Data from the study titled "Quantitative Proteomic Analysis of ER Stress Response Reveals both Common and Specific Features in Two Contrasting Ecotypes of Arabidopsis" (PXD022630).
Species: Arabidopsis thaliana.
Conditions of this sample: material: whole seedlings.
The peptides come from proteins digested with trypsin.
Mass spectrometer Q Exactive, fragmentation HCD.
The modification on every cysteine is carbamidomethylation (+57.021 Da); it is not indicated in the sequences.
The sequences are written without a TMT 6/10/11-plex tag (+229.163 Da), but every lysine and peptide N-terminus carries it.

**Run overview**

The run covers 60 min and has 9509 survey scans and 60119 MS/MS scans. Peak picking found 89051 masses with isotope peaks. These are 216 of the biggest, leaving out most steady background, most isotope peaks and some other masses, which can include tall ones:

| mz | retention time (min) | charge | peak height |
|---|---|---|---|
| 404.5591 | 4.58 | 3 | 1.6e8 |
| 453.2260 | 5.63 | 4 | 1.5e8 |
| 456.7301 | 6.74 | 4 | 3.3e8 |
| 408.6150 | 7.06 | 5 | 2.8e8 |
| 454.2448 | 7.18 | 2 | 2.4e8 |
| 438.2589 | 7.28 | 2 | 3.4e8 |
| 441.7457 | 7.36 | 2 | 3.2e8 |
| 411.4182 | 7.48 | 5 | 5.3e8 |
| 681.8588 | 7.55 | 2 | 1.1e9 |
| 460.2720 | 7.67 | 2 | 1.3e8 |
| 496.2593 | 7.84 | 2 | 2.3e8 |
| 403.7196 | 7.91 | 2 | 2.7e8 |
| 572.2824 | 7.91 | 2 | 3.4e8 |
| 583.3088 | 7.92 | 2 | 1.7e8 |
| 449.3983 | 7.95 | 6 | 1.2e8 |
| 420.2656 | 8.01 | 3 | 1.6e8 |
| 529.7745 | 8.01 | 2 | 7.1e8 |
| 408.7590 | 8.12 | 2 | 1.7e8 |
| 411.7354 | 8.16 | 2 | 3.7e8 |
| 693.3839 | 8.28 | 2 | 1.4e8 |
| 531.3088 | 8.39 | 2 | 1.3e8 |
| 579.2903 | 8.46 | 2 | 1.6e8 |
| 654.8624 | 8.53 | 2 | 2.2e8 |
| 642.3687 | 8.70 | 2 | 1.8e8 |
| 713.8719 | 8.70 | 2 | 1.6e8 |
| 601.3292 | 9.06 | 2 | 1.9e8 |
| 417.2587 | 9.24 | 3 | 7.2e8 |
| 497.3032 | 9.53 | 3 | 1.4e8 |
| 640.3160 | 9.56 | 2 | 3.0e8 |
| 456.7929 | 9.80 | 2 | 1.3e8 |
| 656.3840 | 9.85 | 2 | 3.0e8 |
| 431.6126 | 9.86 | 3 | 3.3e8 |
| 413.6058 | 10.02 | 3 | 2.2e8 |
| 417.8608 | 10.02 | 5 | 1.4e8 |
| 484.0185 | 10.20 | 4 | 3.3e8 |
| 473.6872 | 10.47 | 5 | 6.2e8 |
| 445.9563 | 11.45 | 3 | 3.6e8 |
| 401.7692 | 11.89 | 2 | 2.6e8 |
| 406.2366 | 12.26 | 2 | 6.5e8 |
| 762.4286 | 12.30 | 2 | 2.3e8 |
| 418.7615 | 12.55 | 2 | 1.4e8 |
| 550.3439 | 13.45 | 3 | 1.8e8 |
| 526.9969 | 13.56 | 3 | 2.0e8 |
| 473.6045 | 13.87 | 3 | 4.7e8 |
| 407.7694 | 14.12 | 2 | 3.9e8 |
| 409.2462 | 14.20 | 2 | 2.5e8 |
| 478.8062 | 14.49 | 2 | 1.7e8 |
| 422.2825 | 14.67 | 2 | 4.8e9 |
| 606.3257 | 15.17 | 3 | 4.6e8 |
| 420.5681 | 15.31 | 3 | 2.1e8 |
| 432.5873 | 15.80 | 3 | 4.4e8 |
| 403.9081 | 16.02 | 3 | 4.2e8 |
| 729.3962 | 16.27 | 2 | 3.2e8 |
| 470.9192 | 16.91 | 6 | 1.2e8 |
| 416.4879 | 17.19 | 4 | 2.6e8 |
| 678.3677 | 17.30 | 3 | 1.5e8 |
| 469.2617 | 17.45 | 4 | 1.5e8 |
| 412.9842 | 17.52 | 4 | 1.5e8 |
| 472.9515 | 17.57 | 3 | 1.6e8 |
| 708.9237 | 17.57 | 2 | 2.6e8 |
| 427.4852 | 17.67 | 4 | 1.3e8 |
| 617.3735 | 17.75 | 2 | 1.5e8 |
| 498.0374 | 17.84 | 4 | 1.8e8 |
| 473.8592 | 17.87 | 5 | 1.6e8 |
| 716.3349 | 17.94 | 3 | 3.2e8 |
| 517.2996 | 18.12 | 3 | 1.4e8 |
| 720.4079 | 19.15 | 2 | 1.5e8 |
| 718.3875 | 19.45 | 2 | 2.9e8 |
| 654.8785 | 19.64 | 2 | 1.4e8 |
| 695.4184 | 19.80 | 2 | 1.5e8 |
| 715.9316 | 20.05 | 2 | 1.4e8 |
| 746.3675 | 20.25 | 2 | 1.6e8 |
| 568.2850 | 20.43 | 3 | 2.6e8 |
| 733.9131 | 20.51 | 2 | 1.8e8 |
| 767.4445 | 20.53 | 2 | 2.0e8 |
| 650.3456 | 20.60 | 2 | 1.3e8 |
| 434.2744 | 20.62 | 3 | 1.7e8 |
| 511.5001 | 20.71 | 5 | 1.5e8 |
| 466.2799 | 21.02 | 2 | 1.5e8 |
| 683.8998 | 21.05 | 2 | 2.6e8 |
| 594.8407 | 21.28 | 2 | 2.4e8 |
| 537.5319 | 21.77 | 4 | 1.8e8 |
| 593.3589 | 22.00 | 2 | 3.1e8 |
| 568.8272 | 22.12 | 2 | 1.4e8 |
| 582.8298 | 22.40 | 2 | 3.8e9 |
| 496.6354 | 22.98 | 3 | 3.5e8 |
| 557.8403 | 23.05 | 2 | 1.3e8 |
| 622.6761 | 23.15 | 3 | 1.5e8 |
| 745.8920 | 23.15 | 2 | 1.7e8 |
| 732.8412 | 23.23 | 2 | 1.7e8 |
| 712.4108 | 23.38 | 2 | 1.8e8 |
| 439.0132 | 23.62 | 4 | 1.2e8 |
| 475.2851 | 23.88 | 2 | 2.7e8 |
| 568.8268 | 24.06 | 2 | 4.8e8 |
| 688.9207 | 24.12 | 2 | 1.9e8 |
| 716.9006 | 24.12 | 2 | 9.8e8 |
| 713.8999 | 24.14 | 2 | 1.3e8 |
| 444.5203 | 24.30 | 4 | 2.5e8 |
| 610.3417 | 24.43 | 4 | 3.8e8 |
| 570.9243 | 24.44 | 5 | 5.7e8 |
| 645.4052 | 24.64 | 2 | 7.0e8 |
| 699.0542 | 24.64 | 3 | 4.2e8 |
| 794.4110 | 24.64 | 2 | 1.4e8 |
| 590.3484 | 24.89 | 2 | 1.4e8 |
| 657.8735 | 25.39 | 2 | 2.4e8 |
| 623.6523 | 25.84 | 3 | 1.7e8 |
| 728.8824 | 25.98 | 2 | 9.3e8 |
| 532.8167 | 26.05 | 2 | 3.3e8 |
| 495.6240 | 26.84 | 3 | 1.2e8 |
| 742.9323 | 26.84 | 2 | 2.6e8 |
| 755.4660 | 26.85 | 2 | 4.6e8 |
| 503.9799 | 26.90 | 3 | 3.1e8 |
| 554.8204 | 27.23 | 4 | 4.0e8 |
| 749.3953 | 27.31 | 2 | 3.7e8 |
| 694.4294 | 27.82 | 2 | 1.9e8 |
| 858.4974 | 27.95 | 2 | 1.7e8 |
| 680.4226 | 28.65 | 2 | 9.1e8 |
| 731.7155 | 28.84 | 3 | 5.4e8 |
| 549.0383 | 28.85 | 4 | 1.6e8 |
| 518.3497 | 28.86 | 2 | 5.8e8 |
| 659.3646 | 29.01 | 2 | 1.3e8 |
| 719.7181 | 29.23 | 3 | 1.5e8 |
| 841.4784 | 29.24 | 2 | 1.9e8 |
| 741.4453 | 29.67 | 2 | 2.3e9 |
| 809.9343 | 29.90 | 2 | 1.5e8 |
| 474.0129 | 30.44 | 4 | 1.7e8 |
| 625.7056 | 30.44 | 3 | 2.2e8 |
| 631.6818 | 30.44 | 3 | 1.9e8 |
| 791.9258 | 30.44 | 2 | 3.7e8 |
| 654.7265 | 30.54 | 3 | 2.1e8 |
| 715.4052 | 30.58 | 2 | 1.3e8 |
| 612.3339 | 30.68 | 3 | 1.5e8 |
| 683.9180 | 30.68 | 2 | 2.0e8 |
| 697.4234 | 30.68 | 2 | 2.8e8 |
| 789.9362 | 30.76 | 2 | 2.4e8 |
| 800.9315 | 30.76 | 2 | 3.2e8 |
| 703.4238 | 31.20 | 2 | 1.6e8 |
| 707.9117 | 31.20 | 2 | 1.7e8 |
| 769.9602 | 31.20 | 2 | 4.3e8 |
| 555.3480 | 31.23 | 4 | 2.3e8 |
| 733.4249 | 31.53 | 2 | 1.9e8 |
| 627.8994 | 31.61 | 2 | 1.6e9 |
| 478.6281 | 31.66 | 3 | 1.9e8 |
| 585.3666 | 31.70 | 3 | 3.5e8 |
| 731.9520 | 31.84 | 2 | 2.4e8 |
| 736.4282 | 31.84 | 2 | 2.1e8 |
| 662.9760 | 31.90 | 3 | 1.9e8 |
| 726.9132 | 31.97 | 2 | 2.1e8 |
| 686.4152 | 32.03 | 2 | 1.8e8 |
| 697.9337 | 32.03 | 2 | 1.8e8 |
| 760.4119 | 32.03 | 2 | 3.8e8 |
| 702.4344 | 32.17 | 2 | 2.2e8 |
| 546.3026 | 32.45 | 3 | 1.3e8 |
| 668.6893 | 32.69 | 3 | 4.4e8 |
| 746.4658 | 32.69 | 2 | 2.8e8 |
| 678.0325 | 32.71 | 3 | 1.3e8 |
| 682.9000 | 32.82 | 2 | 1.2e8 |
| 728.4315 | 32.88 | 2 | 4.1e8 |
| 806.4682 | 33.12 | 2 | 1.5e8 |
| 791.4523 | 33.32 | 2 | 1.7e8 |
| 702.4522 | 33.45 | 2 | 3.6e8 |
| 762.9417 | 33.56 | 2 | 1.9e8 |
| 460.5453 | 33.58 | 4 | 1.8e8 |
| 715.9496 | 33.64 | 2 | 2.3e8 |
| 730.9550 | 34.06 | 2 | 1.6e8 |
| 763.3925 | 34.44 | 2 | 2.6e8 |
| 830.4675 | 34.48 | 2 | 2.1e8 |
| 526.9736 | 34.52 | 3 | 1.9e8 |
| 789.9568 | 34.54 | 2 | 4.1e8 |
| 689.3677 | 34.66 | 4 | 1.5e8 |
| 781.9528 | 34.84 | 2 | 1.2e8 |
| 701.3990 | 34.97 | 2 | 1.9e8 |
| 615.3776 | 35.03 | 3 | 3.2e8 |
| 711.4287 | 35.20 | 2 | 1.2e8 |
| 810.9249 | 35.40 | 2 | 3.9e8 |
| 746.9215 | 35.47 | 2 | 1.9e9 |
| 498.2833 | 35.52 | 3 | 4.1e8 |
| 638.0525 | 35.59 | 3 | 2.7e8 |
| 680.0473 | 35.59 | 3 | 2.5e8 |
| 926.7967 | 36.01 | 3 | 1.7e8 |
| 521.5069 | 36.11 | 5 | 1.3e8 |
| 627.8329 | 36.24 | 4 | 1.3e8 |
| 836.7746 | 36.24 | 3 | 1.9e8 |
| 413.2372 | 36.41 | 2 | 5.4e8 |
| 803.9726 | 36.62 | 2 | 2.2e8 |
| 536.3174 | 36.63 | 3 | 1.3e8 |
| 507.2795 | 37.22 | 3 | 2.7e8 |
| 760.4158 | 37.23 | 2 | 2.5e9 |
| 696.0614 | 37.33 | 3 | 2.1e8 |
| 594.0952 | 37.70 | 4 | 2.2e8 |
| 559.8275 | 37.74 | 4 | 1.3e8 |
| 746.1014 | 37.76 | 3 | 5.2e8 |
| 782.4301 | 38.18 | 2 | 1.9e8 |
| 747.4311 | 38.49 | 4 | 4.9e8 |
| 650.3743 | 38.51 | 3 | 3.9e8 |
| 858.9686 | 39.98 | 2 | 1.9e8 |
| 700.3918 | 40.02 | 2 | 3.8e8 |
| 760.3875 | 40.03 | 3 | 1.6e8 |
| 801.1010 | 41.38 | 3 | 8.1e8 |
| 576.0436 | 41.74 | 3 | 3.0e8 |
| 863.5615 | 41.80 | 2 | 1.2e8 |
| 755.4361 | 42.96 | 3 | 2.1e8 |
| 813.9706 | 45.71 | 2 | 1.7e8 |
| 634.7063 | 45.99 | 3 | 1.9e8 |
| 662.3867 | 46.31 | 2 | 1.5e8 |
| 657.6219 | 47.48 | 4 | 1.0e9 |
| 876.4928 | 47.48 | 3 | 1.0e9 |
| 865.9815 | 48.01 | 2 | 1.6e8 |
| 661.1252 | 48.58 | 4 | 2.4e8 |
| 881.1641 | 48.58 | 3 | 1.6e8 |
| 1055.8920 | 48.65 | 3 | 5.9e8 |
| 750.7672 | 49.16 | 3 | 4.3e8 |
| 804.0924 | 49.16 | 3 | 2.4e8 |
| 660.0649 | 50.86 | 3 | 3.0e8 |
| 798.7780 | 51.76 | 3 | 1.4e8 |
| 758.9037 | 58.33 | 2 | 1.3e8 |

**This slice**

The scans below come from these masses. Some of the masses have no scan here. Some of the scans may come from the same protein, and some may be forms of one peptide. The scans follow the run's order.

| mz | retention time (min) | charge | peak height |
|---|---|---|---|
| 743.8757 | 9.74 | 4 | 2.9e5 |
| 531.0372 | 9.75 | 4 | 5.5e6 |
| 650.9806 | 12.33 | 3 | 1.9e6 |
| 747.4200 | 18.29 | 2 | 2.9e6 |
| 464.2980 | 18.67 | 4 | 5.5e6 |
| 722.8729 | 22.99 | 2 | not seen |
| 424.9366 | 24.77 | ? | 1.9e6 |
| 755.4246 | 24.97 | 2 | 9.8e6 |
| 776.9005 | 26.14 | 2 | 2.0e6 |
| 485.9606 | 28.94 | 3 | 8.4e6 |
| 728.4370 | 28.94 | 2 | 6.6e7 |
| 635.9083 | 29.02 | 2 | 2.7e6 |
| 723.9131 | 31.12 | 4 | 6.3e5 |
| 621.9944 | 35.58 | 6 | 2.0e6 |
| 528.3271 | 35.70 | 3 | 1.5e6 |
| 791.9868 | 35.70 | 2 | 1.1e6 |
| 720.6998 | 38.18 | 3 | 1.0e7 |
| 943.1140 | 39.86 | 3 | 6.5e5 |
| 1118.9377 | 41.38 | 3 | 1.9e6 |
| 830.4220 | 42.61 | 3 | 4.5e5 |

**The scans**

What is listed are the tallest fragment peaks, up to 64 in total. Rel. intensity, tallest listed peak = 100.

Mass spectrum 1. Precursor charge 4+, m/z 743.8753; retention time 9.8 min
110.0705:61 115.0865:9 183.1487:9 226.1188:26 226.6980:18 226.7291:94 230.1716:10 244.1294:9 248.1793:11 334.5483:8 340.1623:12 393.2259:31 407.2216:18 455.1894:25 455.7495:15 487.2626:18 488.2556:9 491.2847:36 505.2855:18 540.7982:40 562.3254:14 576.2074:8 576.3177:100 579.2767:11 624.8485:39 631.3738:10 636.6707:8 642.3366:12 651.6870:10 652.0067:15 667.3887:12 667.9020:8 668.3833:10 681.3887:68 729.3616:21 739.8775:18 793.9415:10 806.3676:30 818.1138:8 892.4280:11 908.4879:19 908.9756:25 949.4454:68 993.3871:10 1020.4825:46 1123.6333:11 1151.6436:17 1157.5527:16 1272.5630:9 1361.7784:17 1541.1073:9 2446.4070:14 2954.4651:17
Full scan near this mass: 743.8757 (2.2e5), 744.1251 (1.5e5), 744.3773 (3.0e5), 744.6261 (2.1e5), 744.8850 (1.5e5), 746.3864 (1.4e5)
Assignments:
m/z 487.2626: y5
m/z 244.1294: y5++
m/z 729.3616: y8
m/z 892.4280: y9
m/z 949.4454: y10
m/z 1020.4825: y11
m/z 1157.5527: y12
m/z 579.2767: y12++
m/z 1272.5630: y13
m/z 806.3676: y16++
m/z 407.2216: b5++
m/z 455.7495: b6++
m/z 505.2855: b7++
m/z 540.7982: b8++
m/z 1151.6436: b9
m/z 576.3177: b9++
m/z 624.8485: b10++
m/z 1361.7784: b11
m/z 681.3887: b11++
m/z 793.9415: b13++
m/z 908.4879: b15++
m/z 651.6870: b16+++
m/z 1123.6333: a9
m/z 226.1188: internal PQ
m/z 340.1623: internal PQN
m/z 455.1894: internal PQND
m/z 110.0705: imm. H
m/z 230.1716: whole tag
m/z 908.9756: b15++ 13C
What it could be:
#1 NRPSEPVAAPLPQNDHAGYGGQPAGSR | 99%
Protein: DEAD-box ATP-dependent RNA helicase 11 (RH11, Q8LA13)

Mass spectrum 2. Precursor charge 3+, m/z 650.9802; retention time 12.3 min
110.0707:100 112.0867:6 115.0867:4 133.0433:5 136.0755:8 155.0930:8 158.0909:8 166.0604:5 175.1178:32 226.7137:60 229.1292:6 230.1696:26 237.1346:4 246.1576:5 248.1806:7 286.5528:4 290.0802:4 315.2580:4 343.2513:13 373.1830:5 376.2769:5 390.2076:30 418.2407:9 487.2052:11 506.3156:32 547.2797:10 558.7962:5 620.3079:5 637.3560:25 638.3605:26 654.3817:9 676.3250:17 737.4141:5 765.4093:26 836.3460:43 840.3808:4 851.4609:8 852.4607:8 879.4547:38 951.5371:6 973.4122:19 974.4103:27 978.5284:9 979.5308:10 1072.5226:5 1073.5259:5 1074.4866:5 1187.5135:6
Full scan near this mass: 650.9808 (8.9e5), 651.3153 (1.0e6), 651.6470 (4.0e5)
Assignments:
m/z 175.1178: y1
m/z 246.1576: y2
m/z 418.2407: y4
m/z 547.2797: y5
m/z 676.3250: y6
m/z 836.3460: y7
m/z 973.4122: y8
m/z 487.2052: y8++
m/z 343.2513: b1
m/z 506.3156: b2
m/z 637.3560: b3
m/z 765.4093: b4
m/z 879.4547: b5
m/z 978.5284: b6
m/z 158.0909: y1-NH3
m/z 229.1292: y2-NH3
m/z 315.2580: a1
m/z 737.4141: a4
m/z 851.4609: a5
m/z 237.1346: internal VH
m/z 290.0802: internal CE
m/z 110.0707: imm. H
m/z 112.0867: imm. R-NH3
m/z 133.0433: imm. C(cam)
m/z 136.0755: imm. Y
m/z 230.1696: whole tag
m/z 852.4607: a5 13C
m/z 979.5308: b6 13C
What it could be:
#1 LYMQNVHCEETAAR | 99%
Protein: RING-type E3 ubiquitin transferase (At1g52780, F4IEK8)

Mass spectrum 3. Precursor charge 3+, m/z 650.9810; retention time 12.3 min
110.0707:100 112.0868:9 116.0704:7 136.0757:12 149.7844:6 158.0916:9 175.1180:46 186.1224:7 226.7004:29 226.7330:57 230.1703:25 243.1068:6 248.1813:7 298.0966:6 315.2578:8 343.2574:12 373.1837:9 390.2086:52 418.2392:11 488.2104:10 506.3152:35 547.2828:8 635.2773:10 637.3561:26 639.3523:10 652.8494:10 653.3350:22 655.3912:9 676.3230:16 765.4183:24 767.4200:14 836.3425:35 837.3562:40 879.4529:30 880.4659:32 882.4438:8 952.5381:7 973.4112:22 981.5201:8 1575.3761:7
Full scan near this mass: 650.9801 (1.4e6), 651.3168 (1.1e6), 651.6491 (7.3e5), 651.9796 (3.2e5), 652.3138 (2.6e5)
The same precursor as scan 2 and at about the same time. Shared peaks include that scan's b3, b4, b5, y1, y4, y5, y6 and y8.
Assignments:
m/z 175.1180: y1
m/z 418.2392: y4
m/z 547.2828: y5
m/z 676.3230: y6
m/z 973.4112: y8
m/z 506.3152: b2
m/z 637.3561: b3
m/z 765.4183: b4
m/z 879.4529: b5
m/z 158.0916: y1-NH3
m/z 315.2578: a1
m/z 243.1068: internal QN
m/z 298.0966: internal HC
m/z 110.0707: imm. H
m/z 112.0868: imm. R-NH3
m/z 136.0757: imm. Y
m/z 230.1703: whole tag
m/z 880.4659: b5 13C
What it could be:
#1 LYMQNVHCEETAAR | 99%
Protein: RING-type E3 ubiquitin transferase (At1g52780, F4IEK8)

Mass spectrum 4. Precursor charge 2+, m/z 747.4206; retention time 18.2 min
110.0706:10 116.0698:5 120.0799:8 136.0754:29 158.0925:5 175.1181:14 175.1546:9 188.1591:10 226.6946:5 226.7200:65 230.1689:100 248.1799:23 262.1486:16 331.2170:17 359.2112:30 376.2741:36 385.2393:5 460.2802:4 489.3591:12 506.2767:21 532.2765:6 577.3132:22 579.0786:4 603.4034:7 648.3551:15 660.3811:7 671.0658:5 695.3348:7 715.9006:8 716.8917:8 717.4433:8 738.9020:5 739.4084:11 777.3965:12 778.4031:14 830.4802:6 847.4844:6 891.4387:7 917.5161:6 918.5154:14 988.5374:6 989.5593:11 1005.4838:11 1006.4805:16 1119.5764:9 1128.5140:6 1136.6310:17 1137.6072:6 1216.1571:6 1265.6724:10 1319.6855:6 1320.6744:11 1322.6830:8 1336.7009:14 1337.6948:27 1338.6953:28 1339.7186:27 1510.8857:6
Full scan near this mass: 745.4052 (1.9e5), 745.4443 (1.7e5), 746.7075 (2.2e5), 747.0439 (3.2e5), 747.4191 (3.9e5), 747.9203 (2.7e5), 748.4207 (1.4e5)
Assignments:
m/z 376.2741: y1
m/z 489.3591: y2
m/z 603.4034: y3
m/z 717.4433: y4
m/z 917.5161: y6
m/z 359.2112: b1
m/z 506.2767: b2
m/z 577.3132: b3
m/z 648.3551: b4
m/z 777.3965: b5
m/z 891.4387: b6
m/z 1005.4838: b7
m/z 331.2170: a1
m/z 738.9020: parent-NH3++
m/z 120.0799: imm. F
m/z 230.1689: whole tag
What it could be:
#1 EFAAENNLK | 99%
Protein: Bifunctional riboflavin biosynthesis protein RIBA 1, chloroplastic (RIBA1, P47924)

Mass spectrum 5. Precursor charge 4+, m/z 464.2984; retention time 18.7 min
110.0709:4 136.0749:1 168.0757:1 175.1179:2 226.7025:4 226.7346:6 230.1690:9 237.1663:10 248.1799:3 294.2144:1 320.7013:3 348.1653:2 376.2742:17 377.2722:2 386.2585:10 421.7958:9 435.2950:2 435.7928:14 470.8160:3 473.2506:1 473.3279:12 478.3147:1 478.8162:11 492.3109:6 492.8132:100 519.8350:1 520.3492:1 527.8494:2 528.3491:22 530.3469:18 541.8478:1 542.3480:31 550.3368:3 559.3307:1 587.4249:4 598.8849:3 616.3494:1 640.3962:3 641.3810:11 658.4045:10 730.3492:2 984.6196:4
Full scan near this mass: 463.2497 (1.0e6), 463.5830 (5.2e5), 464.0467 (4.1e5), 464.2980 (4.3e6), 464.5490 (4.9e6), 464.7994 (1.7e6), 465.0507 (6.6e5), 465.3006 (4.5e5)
Assignments:
m/z 376.2742: y1
m/z 473.3279: y2
m/z 237.1663: y2++
m/z 530.3469: y3
m/z 658.4045: y4
m/z 587.4249: b1
m/z 294.2144: b1++
m/z 386.2585: b3++
m/z 435.7928: b4++
m/z 984.6196: b5
m/z 492.8132: b5++
m/z 542.3480: b6++
m/z 598.8849: b7++
m/z 640.3962: y4-H2O
m/z 641.3810: y4-NH3
m/z 230.1690: whole tag
m/z 377.2722: y1 13C
What it could be:
#1 KPSVNVIQGPK | 99%
Protein: Clathrin light chain 1 (At2g20760, Q9SKU1)

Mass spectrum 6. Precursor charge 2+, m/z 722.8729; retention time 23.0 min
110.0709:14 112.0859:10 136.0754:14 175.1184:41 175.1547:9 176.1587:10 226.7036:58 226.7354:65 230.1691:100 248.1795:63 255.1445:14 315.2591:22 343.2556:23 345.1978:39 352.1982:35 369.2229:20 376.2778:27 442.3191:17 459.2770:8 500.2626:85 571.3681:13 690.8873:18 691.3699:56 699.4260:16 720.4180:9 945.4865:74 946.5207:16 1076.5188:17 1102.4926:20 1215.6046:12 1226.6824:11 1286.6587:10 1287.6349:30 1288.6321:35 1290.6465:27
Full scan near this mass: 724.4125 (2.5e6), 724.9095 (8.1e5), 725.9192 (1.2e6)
Assignments:
m/z 175.1184: y1
m/z 369.2229: y3
m/z 500.2626: y4
m/z 1102.4926: y9
m/z 343.2556: b1
m/z 442.3191: b2
m/z 571.3681: b3
m/z 699.4260: b4
m/z 945.4865: b6
m/z 1076.5188: b7
m/z 255.1445: y2-NH3
m/z 352.1982: y3-NH3
m/z 315.2591: a1
m/z 112.0859: imm. R-NH3
m/z 230.1691: whole tag
What it could be:
#1 IVEQMDMPPR | 99%
Protein: DEAD-box ATP-dependent RNA helicase 11 (RH11, Q8LA13) (or a close relative)

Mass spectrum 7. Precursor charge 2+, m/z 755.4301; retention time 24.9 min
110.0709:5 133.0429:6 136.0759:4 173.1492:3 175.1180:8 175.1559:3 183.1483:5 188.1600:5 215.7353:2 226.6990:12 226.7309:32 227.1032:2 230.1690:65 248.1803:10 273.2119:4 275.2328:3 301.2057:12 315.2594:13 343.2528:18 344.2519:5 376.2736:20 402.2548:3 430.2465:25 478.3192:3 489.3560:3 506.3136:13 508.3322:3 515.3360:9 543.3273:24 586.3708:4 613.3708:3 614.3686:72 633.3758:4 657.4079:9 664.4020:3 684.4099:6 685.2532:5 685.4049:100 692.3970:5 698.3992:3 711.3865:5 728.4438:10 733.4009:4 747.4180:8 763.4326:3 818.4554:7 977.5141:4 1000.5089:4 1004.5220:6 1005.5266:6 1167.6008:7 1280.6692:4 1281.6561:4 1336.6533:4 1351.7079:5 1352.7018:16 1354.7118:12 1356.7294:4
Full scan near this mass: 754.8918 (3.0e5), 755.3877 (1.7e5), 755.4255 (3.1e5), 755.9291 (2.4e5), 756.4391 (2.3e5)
Assignments:
m/z 376.2736: y1
m/z 633.3758: y3
m/z 747.4180: y4
m/z 818.4554: y5
m/z 1004.5220: y6
m/z 1167.6008: y7
m/z 343.2528: b1
m/z 506.3136: b2
m/z 692.3970: b3
m/z 763.4326: b4
m/z 1005.5266: b6
m/z 315.2594: a1
m/z 478.3192: a2
m/z 664.4020: a3
m/z 136.0759: imm. Y
m/z 230.1690: whole tag
m/z 344.2519: b1 13C
What it could be:
#1 LYWANQEK | 90%
Protein: Clathrin light chain 1 (At2g20760, Q9SKU1)

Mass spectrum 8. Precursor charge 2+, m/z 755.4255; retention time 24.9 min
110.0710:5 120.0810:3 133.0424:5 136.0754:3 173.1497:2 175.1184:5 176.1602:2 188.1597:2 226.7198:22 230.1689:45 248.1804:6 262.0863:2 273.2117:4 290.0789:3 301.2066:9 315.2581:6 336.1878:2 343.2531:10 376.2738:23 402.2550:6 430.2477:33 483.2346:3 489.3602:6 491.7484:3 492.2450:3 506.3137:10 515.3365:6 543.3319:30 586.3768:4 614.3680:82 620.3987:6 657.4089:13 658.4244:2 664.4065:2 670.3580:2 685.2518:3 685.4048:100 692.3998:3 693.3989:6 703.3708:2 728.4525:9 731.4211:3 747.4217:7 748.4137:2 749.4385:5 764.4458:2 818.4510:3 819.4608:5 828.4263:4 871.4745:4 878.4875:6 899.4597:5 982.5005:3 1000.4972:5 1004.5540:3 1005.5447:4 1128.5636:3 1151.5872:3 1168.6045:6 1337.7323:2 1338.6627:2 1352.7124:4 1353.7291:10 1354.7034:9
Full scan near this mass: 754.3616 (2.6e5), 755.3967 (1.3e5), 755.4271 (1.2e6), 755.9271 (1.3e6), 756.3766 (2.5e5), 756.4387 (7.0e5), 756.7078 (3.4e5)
The same precursor as scan 7 and at about the same time. Shared peaks include scan 7's b1, b2, b3, b6, y1, y4 and y5.
Assignments:
m/z 376.2738: y1
m/z 747.4217: y4
m/z 818.4510: y5
m/z 1004.5540: y6
m/z 343.2531: b1
m/z 506.3137: b2
m/z 692.3998: b3
m/z 1005.5447: b6
m/z 315.2581: a1
m/z 664.4065: a3
m/z 136.0754: imm. Y
m/z 230.1689: whole tag
m/z 748.4137: y4 13C
What it could be:
#1 LYWANQEK | 90%
Protein: Clathrin light chain 1 (At2g20760, Q9SKU1)

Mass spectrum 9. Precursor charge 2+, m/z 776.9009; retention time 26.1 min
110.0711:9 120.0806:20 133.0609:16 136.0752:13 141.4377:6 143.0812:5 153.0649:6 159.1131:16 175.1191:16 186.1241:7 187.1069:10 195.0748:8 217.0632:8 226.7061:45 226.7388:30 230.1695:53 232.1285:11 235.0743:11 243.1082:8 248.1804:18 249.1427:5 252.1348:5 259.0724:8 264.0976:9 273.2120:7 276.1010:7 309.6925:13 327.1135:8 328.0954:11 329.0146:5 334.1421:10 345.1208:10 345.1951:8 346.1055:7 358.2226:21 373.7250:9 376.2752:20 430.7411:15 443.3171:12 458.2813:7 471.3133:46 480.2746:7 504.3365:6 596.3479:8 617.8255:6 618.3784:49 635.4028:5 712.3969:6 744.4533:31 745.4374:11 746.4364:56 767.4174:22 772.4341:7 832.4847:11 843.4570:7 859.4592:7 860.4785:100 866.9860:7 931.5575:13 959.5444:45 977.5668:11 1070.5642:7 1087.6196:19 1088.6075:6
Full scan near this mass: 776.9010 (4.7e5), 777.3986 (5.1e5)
Assignments:
m/z 133.0609: y1
m/z 232.1285: y2
m/z 358.2226: b1
m/z 471.3133: b2
m/z 618.3784: b3
m/z 746.4364: b4
m/z 860.4785: b5
m/z 959.5444: b6
m/z 1087.6196: b7
m/z 843.4570: b5-NH3
m/z 1070.5642: b7-NH3
m/z 443.3171: a2
m/z 832.4847: a5
m/z 931.5575: a6
m/z 159.1131: internal SV-CO
m/z 187.1069: internal SV
m/z 217.0632: internal M[Oxidation]S-H2O
m/z 235.0743: internal M[Oxidation]S
m/z 243.1082: internal QN
m/z 276.1010: internal QM[Oxidation]
m/z 334.1421: internal M[Oxidation]SV
m/z 120.0806: imm. F
m/z 230.1695: whole tag
m/z 1088.6075: b7 13C
What it could be:
#1 QIFQNVQM[Oxidation]SVN | 50%
#2 QLFQNVQM[Oxidation]SVN | 50%
Mass alone cannot separate the I and L versions.
Protein: Large ribosomal subunit protein uL1y (RPL10AB, P59230) (or a close relative)

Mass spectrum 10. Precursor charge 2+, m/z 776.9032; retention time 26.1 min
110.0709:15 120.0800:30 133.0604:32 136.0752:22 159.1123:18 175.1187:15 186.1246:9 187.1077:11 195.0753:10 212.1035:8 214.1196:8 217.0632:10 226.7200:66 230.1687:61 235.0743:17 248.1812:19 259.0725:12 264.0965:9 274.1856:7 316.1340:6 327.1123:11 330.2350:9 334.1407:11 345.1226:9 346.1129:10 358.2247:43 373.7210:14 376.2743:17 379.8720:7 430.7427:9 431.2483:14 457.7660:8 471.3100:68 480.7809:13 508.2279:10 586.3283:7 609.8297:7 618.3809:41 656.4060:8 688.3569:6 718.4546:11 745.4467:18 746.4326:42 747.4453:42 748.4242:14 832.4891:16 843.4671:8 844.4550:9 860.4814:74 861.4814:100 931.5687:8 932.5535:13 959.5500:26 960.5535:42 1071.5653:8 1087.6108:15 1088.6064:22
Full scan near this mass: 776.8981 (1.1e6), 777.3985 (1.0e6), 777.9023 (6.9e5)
Assignments:
m/z 133.0604: y1
m/z 358.2247: b1
m/z 471.3100: b2
m/z 618.3809: b3
m/z 746.4326: b4
m/z 860.4814: b5
m/z 959.5500: b6
m/z 1087.6108: b7
m/z 214.1196: y2-H2O
m/z 843.4671: b5-NH3
m/z 330.2350: a1
m/z 832.4891: a5
m/z 316.1340: internal M[Oxidation]SV-H2O
m/z 334.1407: internal M[Oxidation]SV
m/z 120.0800: imm. F
m/z 230.1687: whole tag
What it could be:
#1 QIFQNVQM[Oxidation]SVN | 50%
#2 QLFQNVQM[Oxidation]SVN | 50%
Mass alone cannot separate the I and L versions.
Protein: Large ribosomal subunit protein uL1y (RPL10AB, P59230) (or a close relative)

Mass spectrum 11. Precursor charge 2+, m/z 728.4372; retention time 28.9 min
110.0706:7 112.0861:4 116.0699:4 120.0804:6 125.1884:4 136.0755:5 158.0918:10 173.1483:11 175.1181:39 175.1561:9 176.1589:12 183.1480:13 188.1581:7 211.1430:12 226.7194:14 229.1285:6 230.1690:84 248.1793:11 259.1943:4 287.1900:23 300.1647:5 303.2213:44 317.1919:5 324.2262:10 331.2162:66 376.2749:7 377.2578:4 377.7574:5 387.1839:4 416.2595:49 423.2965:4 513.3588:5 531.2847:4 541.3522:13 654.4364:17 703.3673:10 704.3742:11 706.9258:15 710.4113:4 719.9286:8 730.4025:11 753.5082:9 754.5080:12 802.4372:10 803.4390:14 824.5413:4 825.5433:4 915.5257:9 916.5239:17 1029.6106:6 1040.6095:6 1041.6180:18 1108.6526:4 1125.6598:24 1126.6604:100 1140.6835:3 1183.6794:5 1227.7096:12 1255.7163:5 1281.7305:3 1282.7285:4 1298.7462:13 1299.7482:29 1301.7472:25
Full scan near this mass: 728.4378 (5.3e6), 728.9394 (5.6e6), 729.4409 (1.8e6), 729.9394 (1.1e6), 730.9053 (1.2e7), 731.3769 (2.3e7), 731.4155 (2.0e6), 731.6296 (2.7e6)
Assignments:
m/z 175.1181: y1
m/z 317.1919: y3
m/z 416.2595: y4
m/z 531.2847: y5
m/z 703.3673: y7
m/z 802.4372: y8
m/z 915.5257: y9
m/z 1125.6598: y11
m/z 331.2162: b1
m/z 541.3522: b3
m/z 654.4364: b4
m/z 753.5082: b5
m/z 824.5413: b6
m/z 1040.6095: b8
m/z 158.0918: y1-NH3
m/z 229.1285: y2-NH3
m/z 300.1647: y3-NH3
m/z 303.2213: a1
m/z 513.3588: a3
m/z 719.9286: parent-NH3++
m/z 324.2262: internal PIL
m/z 387.1839: internal VATD
m/z 423.2965: internal PILV
m/z 112.0861: imm. R-NH3
m/z 230.1690: whole tag
m/z 825.5433: b6 13C
What it could be:
#1 TPILVATDVAAR | 99%
Protein: DEAD-box ATP-dependent RNA helicase 11 (RH11, Q8LA13) (or a close relative)

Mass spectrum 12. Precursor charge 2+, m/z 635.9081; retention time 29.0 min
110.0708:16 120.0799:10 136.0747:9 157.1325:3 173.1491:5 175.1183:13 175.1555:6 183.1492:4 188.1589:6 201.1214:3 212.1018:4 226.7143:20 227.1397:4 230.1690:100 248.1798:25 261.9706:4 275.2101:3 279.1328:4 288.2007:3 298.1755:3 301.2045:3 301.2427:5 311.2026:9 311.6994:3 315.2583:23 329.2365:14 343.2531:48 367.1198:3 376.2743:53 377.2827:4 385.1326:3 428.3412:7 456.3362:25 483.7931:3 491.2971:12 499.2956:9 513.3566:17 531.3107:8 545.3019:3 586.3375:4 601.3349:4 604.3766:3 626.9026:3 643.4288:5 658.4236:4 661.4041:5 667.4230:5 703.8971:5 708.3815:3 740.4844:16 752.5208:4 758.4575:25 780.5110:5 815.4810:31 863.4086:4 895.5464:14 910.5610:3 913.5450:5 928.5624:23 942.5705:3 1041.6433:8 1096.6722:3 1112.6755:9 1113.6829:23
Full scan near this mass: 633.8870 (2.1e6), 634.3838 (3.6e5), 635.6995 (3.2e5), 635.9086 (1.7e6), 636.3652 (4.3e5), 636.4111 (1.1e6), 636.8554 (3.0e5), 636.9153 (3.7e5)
Assignments:
m/z 376.2743: y1
m/z 491.2971: y2
m/z 661.4041: y4
m/z 758.4575: y5
m/z 815.4810: y6
m/z 928.5624: y7
m/z 343.2531: b1
m/z 456.3362: b2
m/z 513.3566: b3
m/z 780.5110: b6
m/z 895.5464: b7
m/z 315.2583: a1
m/z 428.3412: a2
m/z 752.5208: a6
m/z 626.9026: parent-H2O++
m/z 212.1018: internal GPG
m/z 230.1690: whole tag
m/z 377.2827: y1 13C
What it could be:
#1 LLGPGLN[Deamidated]K | 99%
Protein: Large ribosomal subunit protein uL1y (RPL10AB, P59230) (or a close relative)

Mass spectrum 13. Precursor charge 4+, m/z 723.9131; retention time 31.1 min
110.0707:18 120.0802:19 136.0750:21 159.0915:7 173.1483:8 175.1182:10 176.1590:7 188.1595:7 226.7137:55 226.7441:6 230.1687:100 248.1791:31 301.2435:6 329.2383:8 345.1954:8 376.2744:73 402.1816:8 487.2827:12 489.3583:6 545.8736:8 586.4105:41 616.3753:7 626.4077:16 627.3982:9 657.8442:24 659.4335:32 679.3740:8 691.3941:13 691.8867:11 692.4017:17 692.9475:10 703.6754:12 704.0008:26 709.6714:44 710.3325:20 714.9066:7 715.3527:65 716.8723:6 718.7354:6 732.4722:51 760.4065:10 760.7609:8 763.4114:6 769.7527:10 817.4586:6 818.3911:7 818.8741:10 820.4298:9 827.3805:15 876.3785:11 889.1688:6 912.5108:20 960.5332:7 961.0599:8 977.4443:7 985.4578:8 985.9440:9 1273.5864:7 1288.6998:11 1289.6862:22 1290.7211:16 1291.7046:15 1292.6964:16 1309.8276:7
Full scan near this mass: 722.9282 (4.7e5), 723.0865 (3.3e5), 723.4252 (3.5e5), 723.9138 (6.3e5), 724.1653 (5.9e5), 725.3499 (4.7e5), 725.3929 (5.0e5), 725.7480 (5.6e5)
Assignments:
m/z 376.2744: y1
m/z 489.3583: y2
m/z 586.4105: y3
m/z 545.8736: y5++
m/z 627.3982: y6++
m/z 732.4722: y8++
m/z 960.5332: y12++
m/z 329.2383: b1
m/z 616.3753: b4
m/z 817.4586: b6
m/z 487.2827: b7++
m/z 657.8442: b10++
m/z 715.3527: b11++
m/z 820.4298: b13++
m/z 769.7527: b16+++
m/z 301.2435: a1
m/z 120.0802: imm. F
m/z 136.0750: imm. Y
m/z 230.1687: whole tag
What it could be:
#1 VSISSNRPEDDPLYFKPIK | 99%
Protein: RING-type E3 ubiquitin transferase (At1g52780, F4IEK8)

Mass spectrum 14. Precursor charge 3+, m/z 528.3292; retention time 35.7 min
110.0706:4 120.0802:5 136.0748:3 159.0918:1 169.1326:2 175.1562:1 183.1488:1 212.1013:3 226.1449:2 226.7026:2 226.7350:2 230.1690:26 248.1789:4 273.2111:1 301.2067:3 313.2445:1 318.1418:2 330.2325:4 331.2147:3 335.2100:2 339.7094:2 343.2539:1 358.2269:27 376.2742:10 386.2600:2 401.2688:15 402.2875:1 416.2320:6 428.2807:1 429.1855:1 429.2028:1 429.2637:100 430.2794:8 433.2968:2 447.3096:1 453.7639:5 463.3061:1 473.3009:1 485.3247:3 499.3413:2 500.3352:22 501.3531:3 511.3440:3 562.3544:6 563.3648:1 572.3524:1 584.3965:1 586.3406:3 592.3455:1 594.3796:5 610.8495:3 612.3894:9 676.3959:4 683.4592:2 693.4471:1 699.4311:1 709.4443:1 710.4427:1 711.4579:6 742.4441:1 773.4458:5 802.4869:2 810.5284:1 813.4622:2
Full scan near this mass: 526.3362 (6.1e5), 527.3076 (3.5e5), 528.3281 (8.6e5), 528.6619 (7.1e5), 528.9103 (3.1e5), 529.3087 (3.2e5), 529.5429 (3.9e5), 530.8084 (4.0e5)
Assignments:
m/z 376.2742: y1
m/z 562.3544: y2
m/z 676.3959: y3
m/z 773.4458: y4
m/z 301.2067: b1
m/z 511.3440: b3
m/z 612.3894: b4
m/z 711.4579: b5
m/z 810.5284: b6
m/z 594.3796: b4-H2O
m/z 693.4471: b5-H2O
m/z 273.2111: a1
m/z 584.3965: a4
m/z 683.4592: a5
m/z 159.0918: imm. W
m/z 230.1690: whole tag
m/z 563.3648: y2 13C
What it could be:
#1 APLTVVPNWK | 99%
Protein: RING-type E3 ubiquitin transferase (At1g52780, F4IEK8)

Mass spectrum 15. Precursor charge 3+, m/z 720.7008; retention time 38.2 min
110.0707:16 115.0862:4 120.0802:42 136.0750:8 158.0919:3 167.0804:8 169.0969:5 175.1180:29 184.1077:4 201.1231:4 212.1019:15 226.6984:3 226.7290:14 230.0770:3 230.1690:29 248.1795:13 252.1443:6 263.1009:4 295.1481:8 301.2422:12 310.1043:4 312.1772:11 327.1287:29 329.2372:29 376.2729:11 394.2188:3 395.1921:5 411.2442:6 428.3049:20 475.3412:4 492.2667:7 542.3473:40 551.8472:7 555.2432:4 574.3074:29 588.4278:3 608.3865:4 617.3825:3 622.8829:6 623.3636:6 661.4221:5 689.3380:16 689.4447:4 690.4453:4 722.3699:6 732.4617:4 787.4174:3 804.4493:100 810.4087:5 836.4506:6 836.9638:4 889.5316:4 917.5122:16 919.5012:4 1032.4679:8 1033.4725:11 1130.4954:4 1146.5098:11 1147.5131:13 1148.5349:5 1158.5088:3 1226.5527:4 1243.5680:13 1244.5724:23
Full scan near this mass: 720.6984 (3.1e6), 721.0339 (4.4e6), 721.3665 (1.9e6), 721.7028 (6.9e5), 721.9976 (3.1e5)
Assignments:
m/z 175.1180: y1
m/z 312.1772: y2
m/z 411.2442: y3
m/z 574.3074: y4
m/z 689.3380: y5
m/z 1032.4679: y8
m/z 1146.5098: y9
m/z 1243.5680: y10
m/z 329.2372: b1
m/z 428.3049: b2
m/z 542.3473: b3
m/z 804.4493: b5
m/z 158.0919: y1-NH3
m/z 295.1481: y2-NH3
m/z 394.2188: y3-NH3
m/z 1226.5527: y10-NH3
m/z 787.4174: b5-NH3
m/z 301.2422: a1
m/z 184.1077: internal PN-CO
m/z 212.1019: internal PN
m/z 230.0770: internal ND
m/z 263.1009: internal FD
m/z 327.1287: internal PND
m/z 555.2432: internal PNDID
m/z 110.0707: imm. H
m/z 120.0802: imm. F
m/z 136.0750: imm. Y
m/z 230.1690: whole tag
m/z 1147.5131: y9 13C
m/z 1148.5349: y9 13C2
What it could be:
#1 VVNFDLPNDIDDYVHR | 99%
Protein: DEAD-box ATP-dependent RNA helicase 11 (RH11, Q8LA13) (or a close relative)

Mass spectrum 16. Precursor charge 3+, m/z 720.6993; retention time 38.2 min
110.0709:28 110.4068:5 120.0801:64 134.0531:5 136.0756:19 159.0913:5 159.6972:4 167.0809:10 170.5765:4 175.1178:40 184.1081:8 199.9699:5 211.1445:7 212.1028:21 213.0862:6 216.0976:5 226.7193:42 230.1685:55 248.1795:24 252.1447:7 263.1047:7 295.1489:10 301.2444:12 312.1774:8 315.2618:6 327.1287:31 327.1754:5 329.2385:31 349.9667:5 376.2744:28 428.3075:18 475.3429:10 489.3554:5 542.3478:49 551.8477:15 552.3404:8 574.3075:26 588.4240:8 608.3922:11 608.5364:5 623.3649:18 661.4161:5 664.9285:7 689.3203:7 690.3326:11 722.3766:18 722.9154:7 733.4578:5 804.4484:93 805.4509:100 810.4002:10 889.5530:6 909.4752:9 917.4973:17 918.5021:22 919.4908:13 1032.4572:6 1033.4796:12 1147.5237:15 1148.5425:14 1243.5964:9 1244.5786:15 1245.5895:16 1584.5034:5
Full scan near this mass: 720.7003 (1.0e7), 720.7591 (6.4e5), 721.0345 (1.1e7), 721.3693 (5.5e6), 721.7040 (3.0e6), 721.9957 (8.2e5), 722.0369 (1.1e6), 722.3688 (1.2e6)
The same precursor as scan 15 and at about the same time. Recurring here: scan 15's b1, b2, b3, b5, y1, y2, y4 and y8.
Assignments:
m/z 175.1178: y1
m/z 312.1774: y2
m/z 574.3075: y4
m/z 689.3203: y5
m/z 1032.4572: y8
m/z 1243.5964: y10
m/z 329.2385: b1
m/z 428.3075: b2
m/z 542.3478: b3
m/z 804.4484: b5
m/z 295.1489: y2-NH3
m/z 301.2444: a1
m/z 327.1287: internal PND
m/z 110.0709: imm. H
m/z 120.0801: imm. F
m/z 136.0756: imm. Y
m/z 230.1685: whole tag
What it could be:
#1 VVNFDLPNDIDDYVHR | 99%
Protein: DEAD-box ATP-dependent RNA helicase 11 (RH11, Q8LA13) (or a close relative)

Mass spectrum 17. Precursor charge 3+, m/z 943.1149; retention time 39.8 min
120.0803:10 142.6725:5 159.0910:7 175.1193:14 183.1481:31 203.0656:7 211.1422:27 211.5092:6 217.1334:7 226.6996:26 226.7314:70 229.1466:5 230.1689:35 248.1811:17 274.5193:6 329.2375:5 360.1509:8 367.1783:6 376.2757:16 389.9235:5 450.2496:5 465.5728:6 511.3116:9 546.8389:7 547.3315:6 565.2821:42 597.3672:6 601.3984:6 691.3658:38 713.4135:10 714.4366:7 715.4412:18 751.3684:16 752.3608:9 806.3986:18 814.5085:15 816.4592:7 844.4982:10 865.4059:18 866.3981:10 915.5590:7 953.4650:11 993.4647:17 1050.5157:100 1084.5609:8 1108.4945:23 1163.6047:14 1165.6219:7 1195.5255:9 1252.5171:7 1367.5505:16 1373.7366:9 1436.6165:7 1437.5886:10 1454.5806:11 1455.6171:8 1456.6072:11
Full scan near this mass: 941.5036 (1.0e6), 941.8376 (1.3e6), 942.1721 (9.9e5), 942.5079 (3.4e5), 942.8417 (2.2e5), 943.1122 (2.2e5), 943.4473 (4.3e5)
Assignments:
m/z 175.1193: y1
m/z 691.3658: y6
m/z 806.3986: y7
m/z 953.4650: y8
m/z 1050.5157: y9
m/z 1163.6047: y10
m/z 1373.7366: y12
m/z 450.2496: b2
m/z 565.2821: b3
m/z 751.3684: b4
m/z 865.4059: b5
m/z 993.4647: b6
m/z 1108.4945: b7
m/z 1195.5255: b8
m/z 1252.5171: b9
m/z 1367.5505: b10
m/z 1454.5806: b11
m/z 1436.6165: b11-H2O
m/z 1437.5886: b11-NH3
m/z 183.1481: internal PI-CO
m/z 203.0656: internal DS
m/z 211.1422: internal PI
m/z 360.1509: internal PFD
m/z 120.0803: imm. F
m/z 159.0910: imm. W
m/z 230.1689: whole tag
m/z 752.3608: b4 13C
m/z 866.3981: b5 13C
What it could be:
#1 YGDWNQDSGDSPILPFDSTNTLR | 99%
Protein: RING-type E3 ubiquitin transferase (At1g52780, F4IEK8)

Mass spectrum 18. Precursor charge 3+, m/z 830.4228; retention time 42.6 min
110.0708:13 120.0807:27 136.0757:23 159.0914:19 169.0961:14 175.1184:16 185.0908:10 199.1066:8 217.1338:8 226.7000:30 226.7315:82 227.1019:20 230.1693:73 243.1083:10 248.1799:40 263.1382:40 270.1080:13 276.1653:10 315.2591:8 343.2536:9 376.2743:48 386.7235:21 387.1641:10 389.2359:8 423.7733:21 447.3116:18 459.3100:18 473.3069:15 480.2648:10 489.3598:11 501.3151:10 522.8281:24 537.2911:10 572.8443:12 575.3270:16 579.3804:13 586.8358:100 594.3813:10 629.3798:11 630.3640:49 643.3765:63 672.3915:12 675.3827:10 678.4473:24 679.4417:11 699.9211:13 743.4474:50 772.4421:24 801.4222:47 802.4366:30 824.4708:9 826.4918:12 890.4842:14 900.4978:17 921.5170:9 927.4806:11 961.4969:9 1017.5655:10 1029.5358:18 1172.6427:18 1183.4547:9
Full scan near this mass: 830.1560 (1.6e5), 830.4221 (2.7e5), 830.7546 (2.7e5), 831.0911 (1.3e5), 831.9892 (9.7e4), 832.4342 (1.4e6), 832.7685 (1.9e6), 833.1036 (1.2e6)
Assignments:
m/z 175.1184: y1
m/z 276.1653: y2
m/z 575.3270: y4
m/z 801.4222: y6
m/z 900.4978: y7
m/z 1029.5358: y8
m/z 630.3640: b4
m/z 743.4474: b5
m/z 890.4842: b6
m/z 826.4918: b6-CH4SO
m/z 159.0914: imm. W
m/z 230.1693: whole tag
m/z 802.4366: y6 13C
What it could be:
#1 SLAELM[Oxidation]QEANQEVPEWLTR | 99%
Protein: DEAD-box ATP-dependent RNA helicase 11 (RH11, Q8LA13)

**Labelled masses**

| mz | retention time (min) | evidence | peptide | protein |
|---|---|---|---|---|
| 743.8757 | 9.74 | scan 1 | NRPSEPVAAPLPQNDHAGYGGQPAGSR | RH11 |
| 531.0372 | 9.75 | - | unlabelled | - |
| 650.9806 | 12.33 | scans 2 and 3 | LYMQNVHCEETAAR | RING-type E3 ubiquitin transferase (F4IEK8) |
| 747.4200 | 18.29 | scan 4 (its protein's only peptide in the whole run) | EFAAENNLK | RIBA1 (rests on one peptide) |
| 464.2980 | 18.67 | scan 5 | KPSVNVIQGPK | At2g20760 |
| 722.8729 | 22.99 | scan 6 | IVEQMDMPPR | RH11 (or a close relative) |
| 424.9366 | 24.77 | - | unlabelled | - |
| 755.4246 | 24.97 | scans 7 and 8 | LYWANQEK | At2g20760 |
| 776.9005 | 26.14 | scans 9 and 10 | QIFQNVQM[Oxidation]SVN (I or L uncertain) | RPL10AB (or a close relative) |
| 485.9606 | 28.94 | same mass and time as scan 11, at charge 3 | TPILVATDVAAR | RH11 (or a close relative) |
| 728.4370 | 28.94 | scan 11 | TPILVATDVAAR | RH11 (or a close relative) |
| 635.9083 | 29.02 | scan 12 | LLGPGLN[Deamidated]K | RPL10AB (or a close relative) |
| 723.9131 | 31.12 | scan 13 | VSISSNRPEDDPLYFKPIK | RING-type E3 ubiquitin transferase (F4IEK8) |
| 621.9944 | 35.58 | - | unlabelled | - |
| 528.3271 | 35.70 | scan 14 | APLTVVPNWK | RING-type E3 ubiquitin transferase (F4IEK8) |
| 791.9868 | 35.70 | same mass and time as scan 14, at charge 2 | APLTVVPNWK | RING-type E3 ubiquitin transferase (F4IEK8) |
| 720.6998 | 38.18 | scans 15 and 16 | VVNFDLPNDIDDYVHR | RH11 (or a close relative) |
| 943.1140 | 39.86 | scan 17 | YGDWNQDSGDSPILPFDSTNTLR | RING-type E3 ubiquitin transferase (F4IEK8) |
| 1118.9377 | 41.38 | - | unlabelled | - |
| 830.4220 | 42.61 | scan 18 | SLAELM[Oxidation]QEANQEVPEWLTR | RH11 |

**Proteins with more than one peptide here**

- Scans 1, 6, 11, 15, 16 and 18: 5 peptides of DEAD-box ATP-dependent RNA helicase 11 (RH11, Q8LA13). These scans cover residues 29-55, 327-336, 459-470, 480-495 and 522-540 of its 612 residues. 3 of the peptides could also come from a close relative.
- Scans 2, 3, 13, 14 and 17: 4 peptides of RING-type E3 ubiquitin transferase (At1g52780, F4IEK8). These scans cover residues 92-114, 329-338, 370-383 and 701-719 of its 1059 residues.
- Scans 5, 7 and 8: 2 peptides of Clathrin light chain 1 (At2g20760, Q9SKU1). These scans cover residues 168-175 and 211-221 of its 338 residues.
- Scans 9, 10 and 12: 2 peptides of Large ribosomal subunit protein uL1y (RPL10AB, P59230). These scans cover residues 122-129 and 177-187 of its 216 residues. Each could also come from a close relative.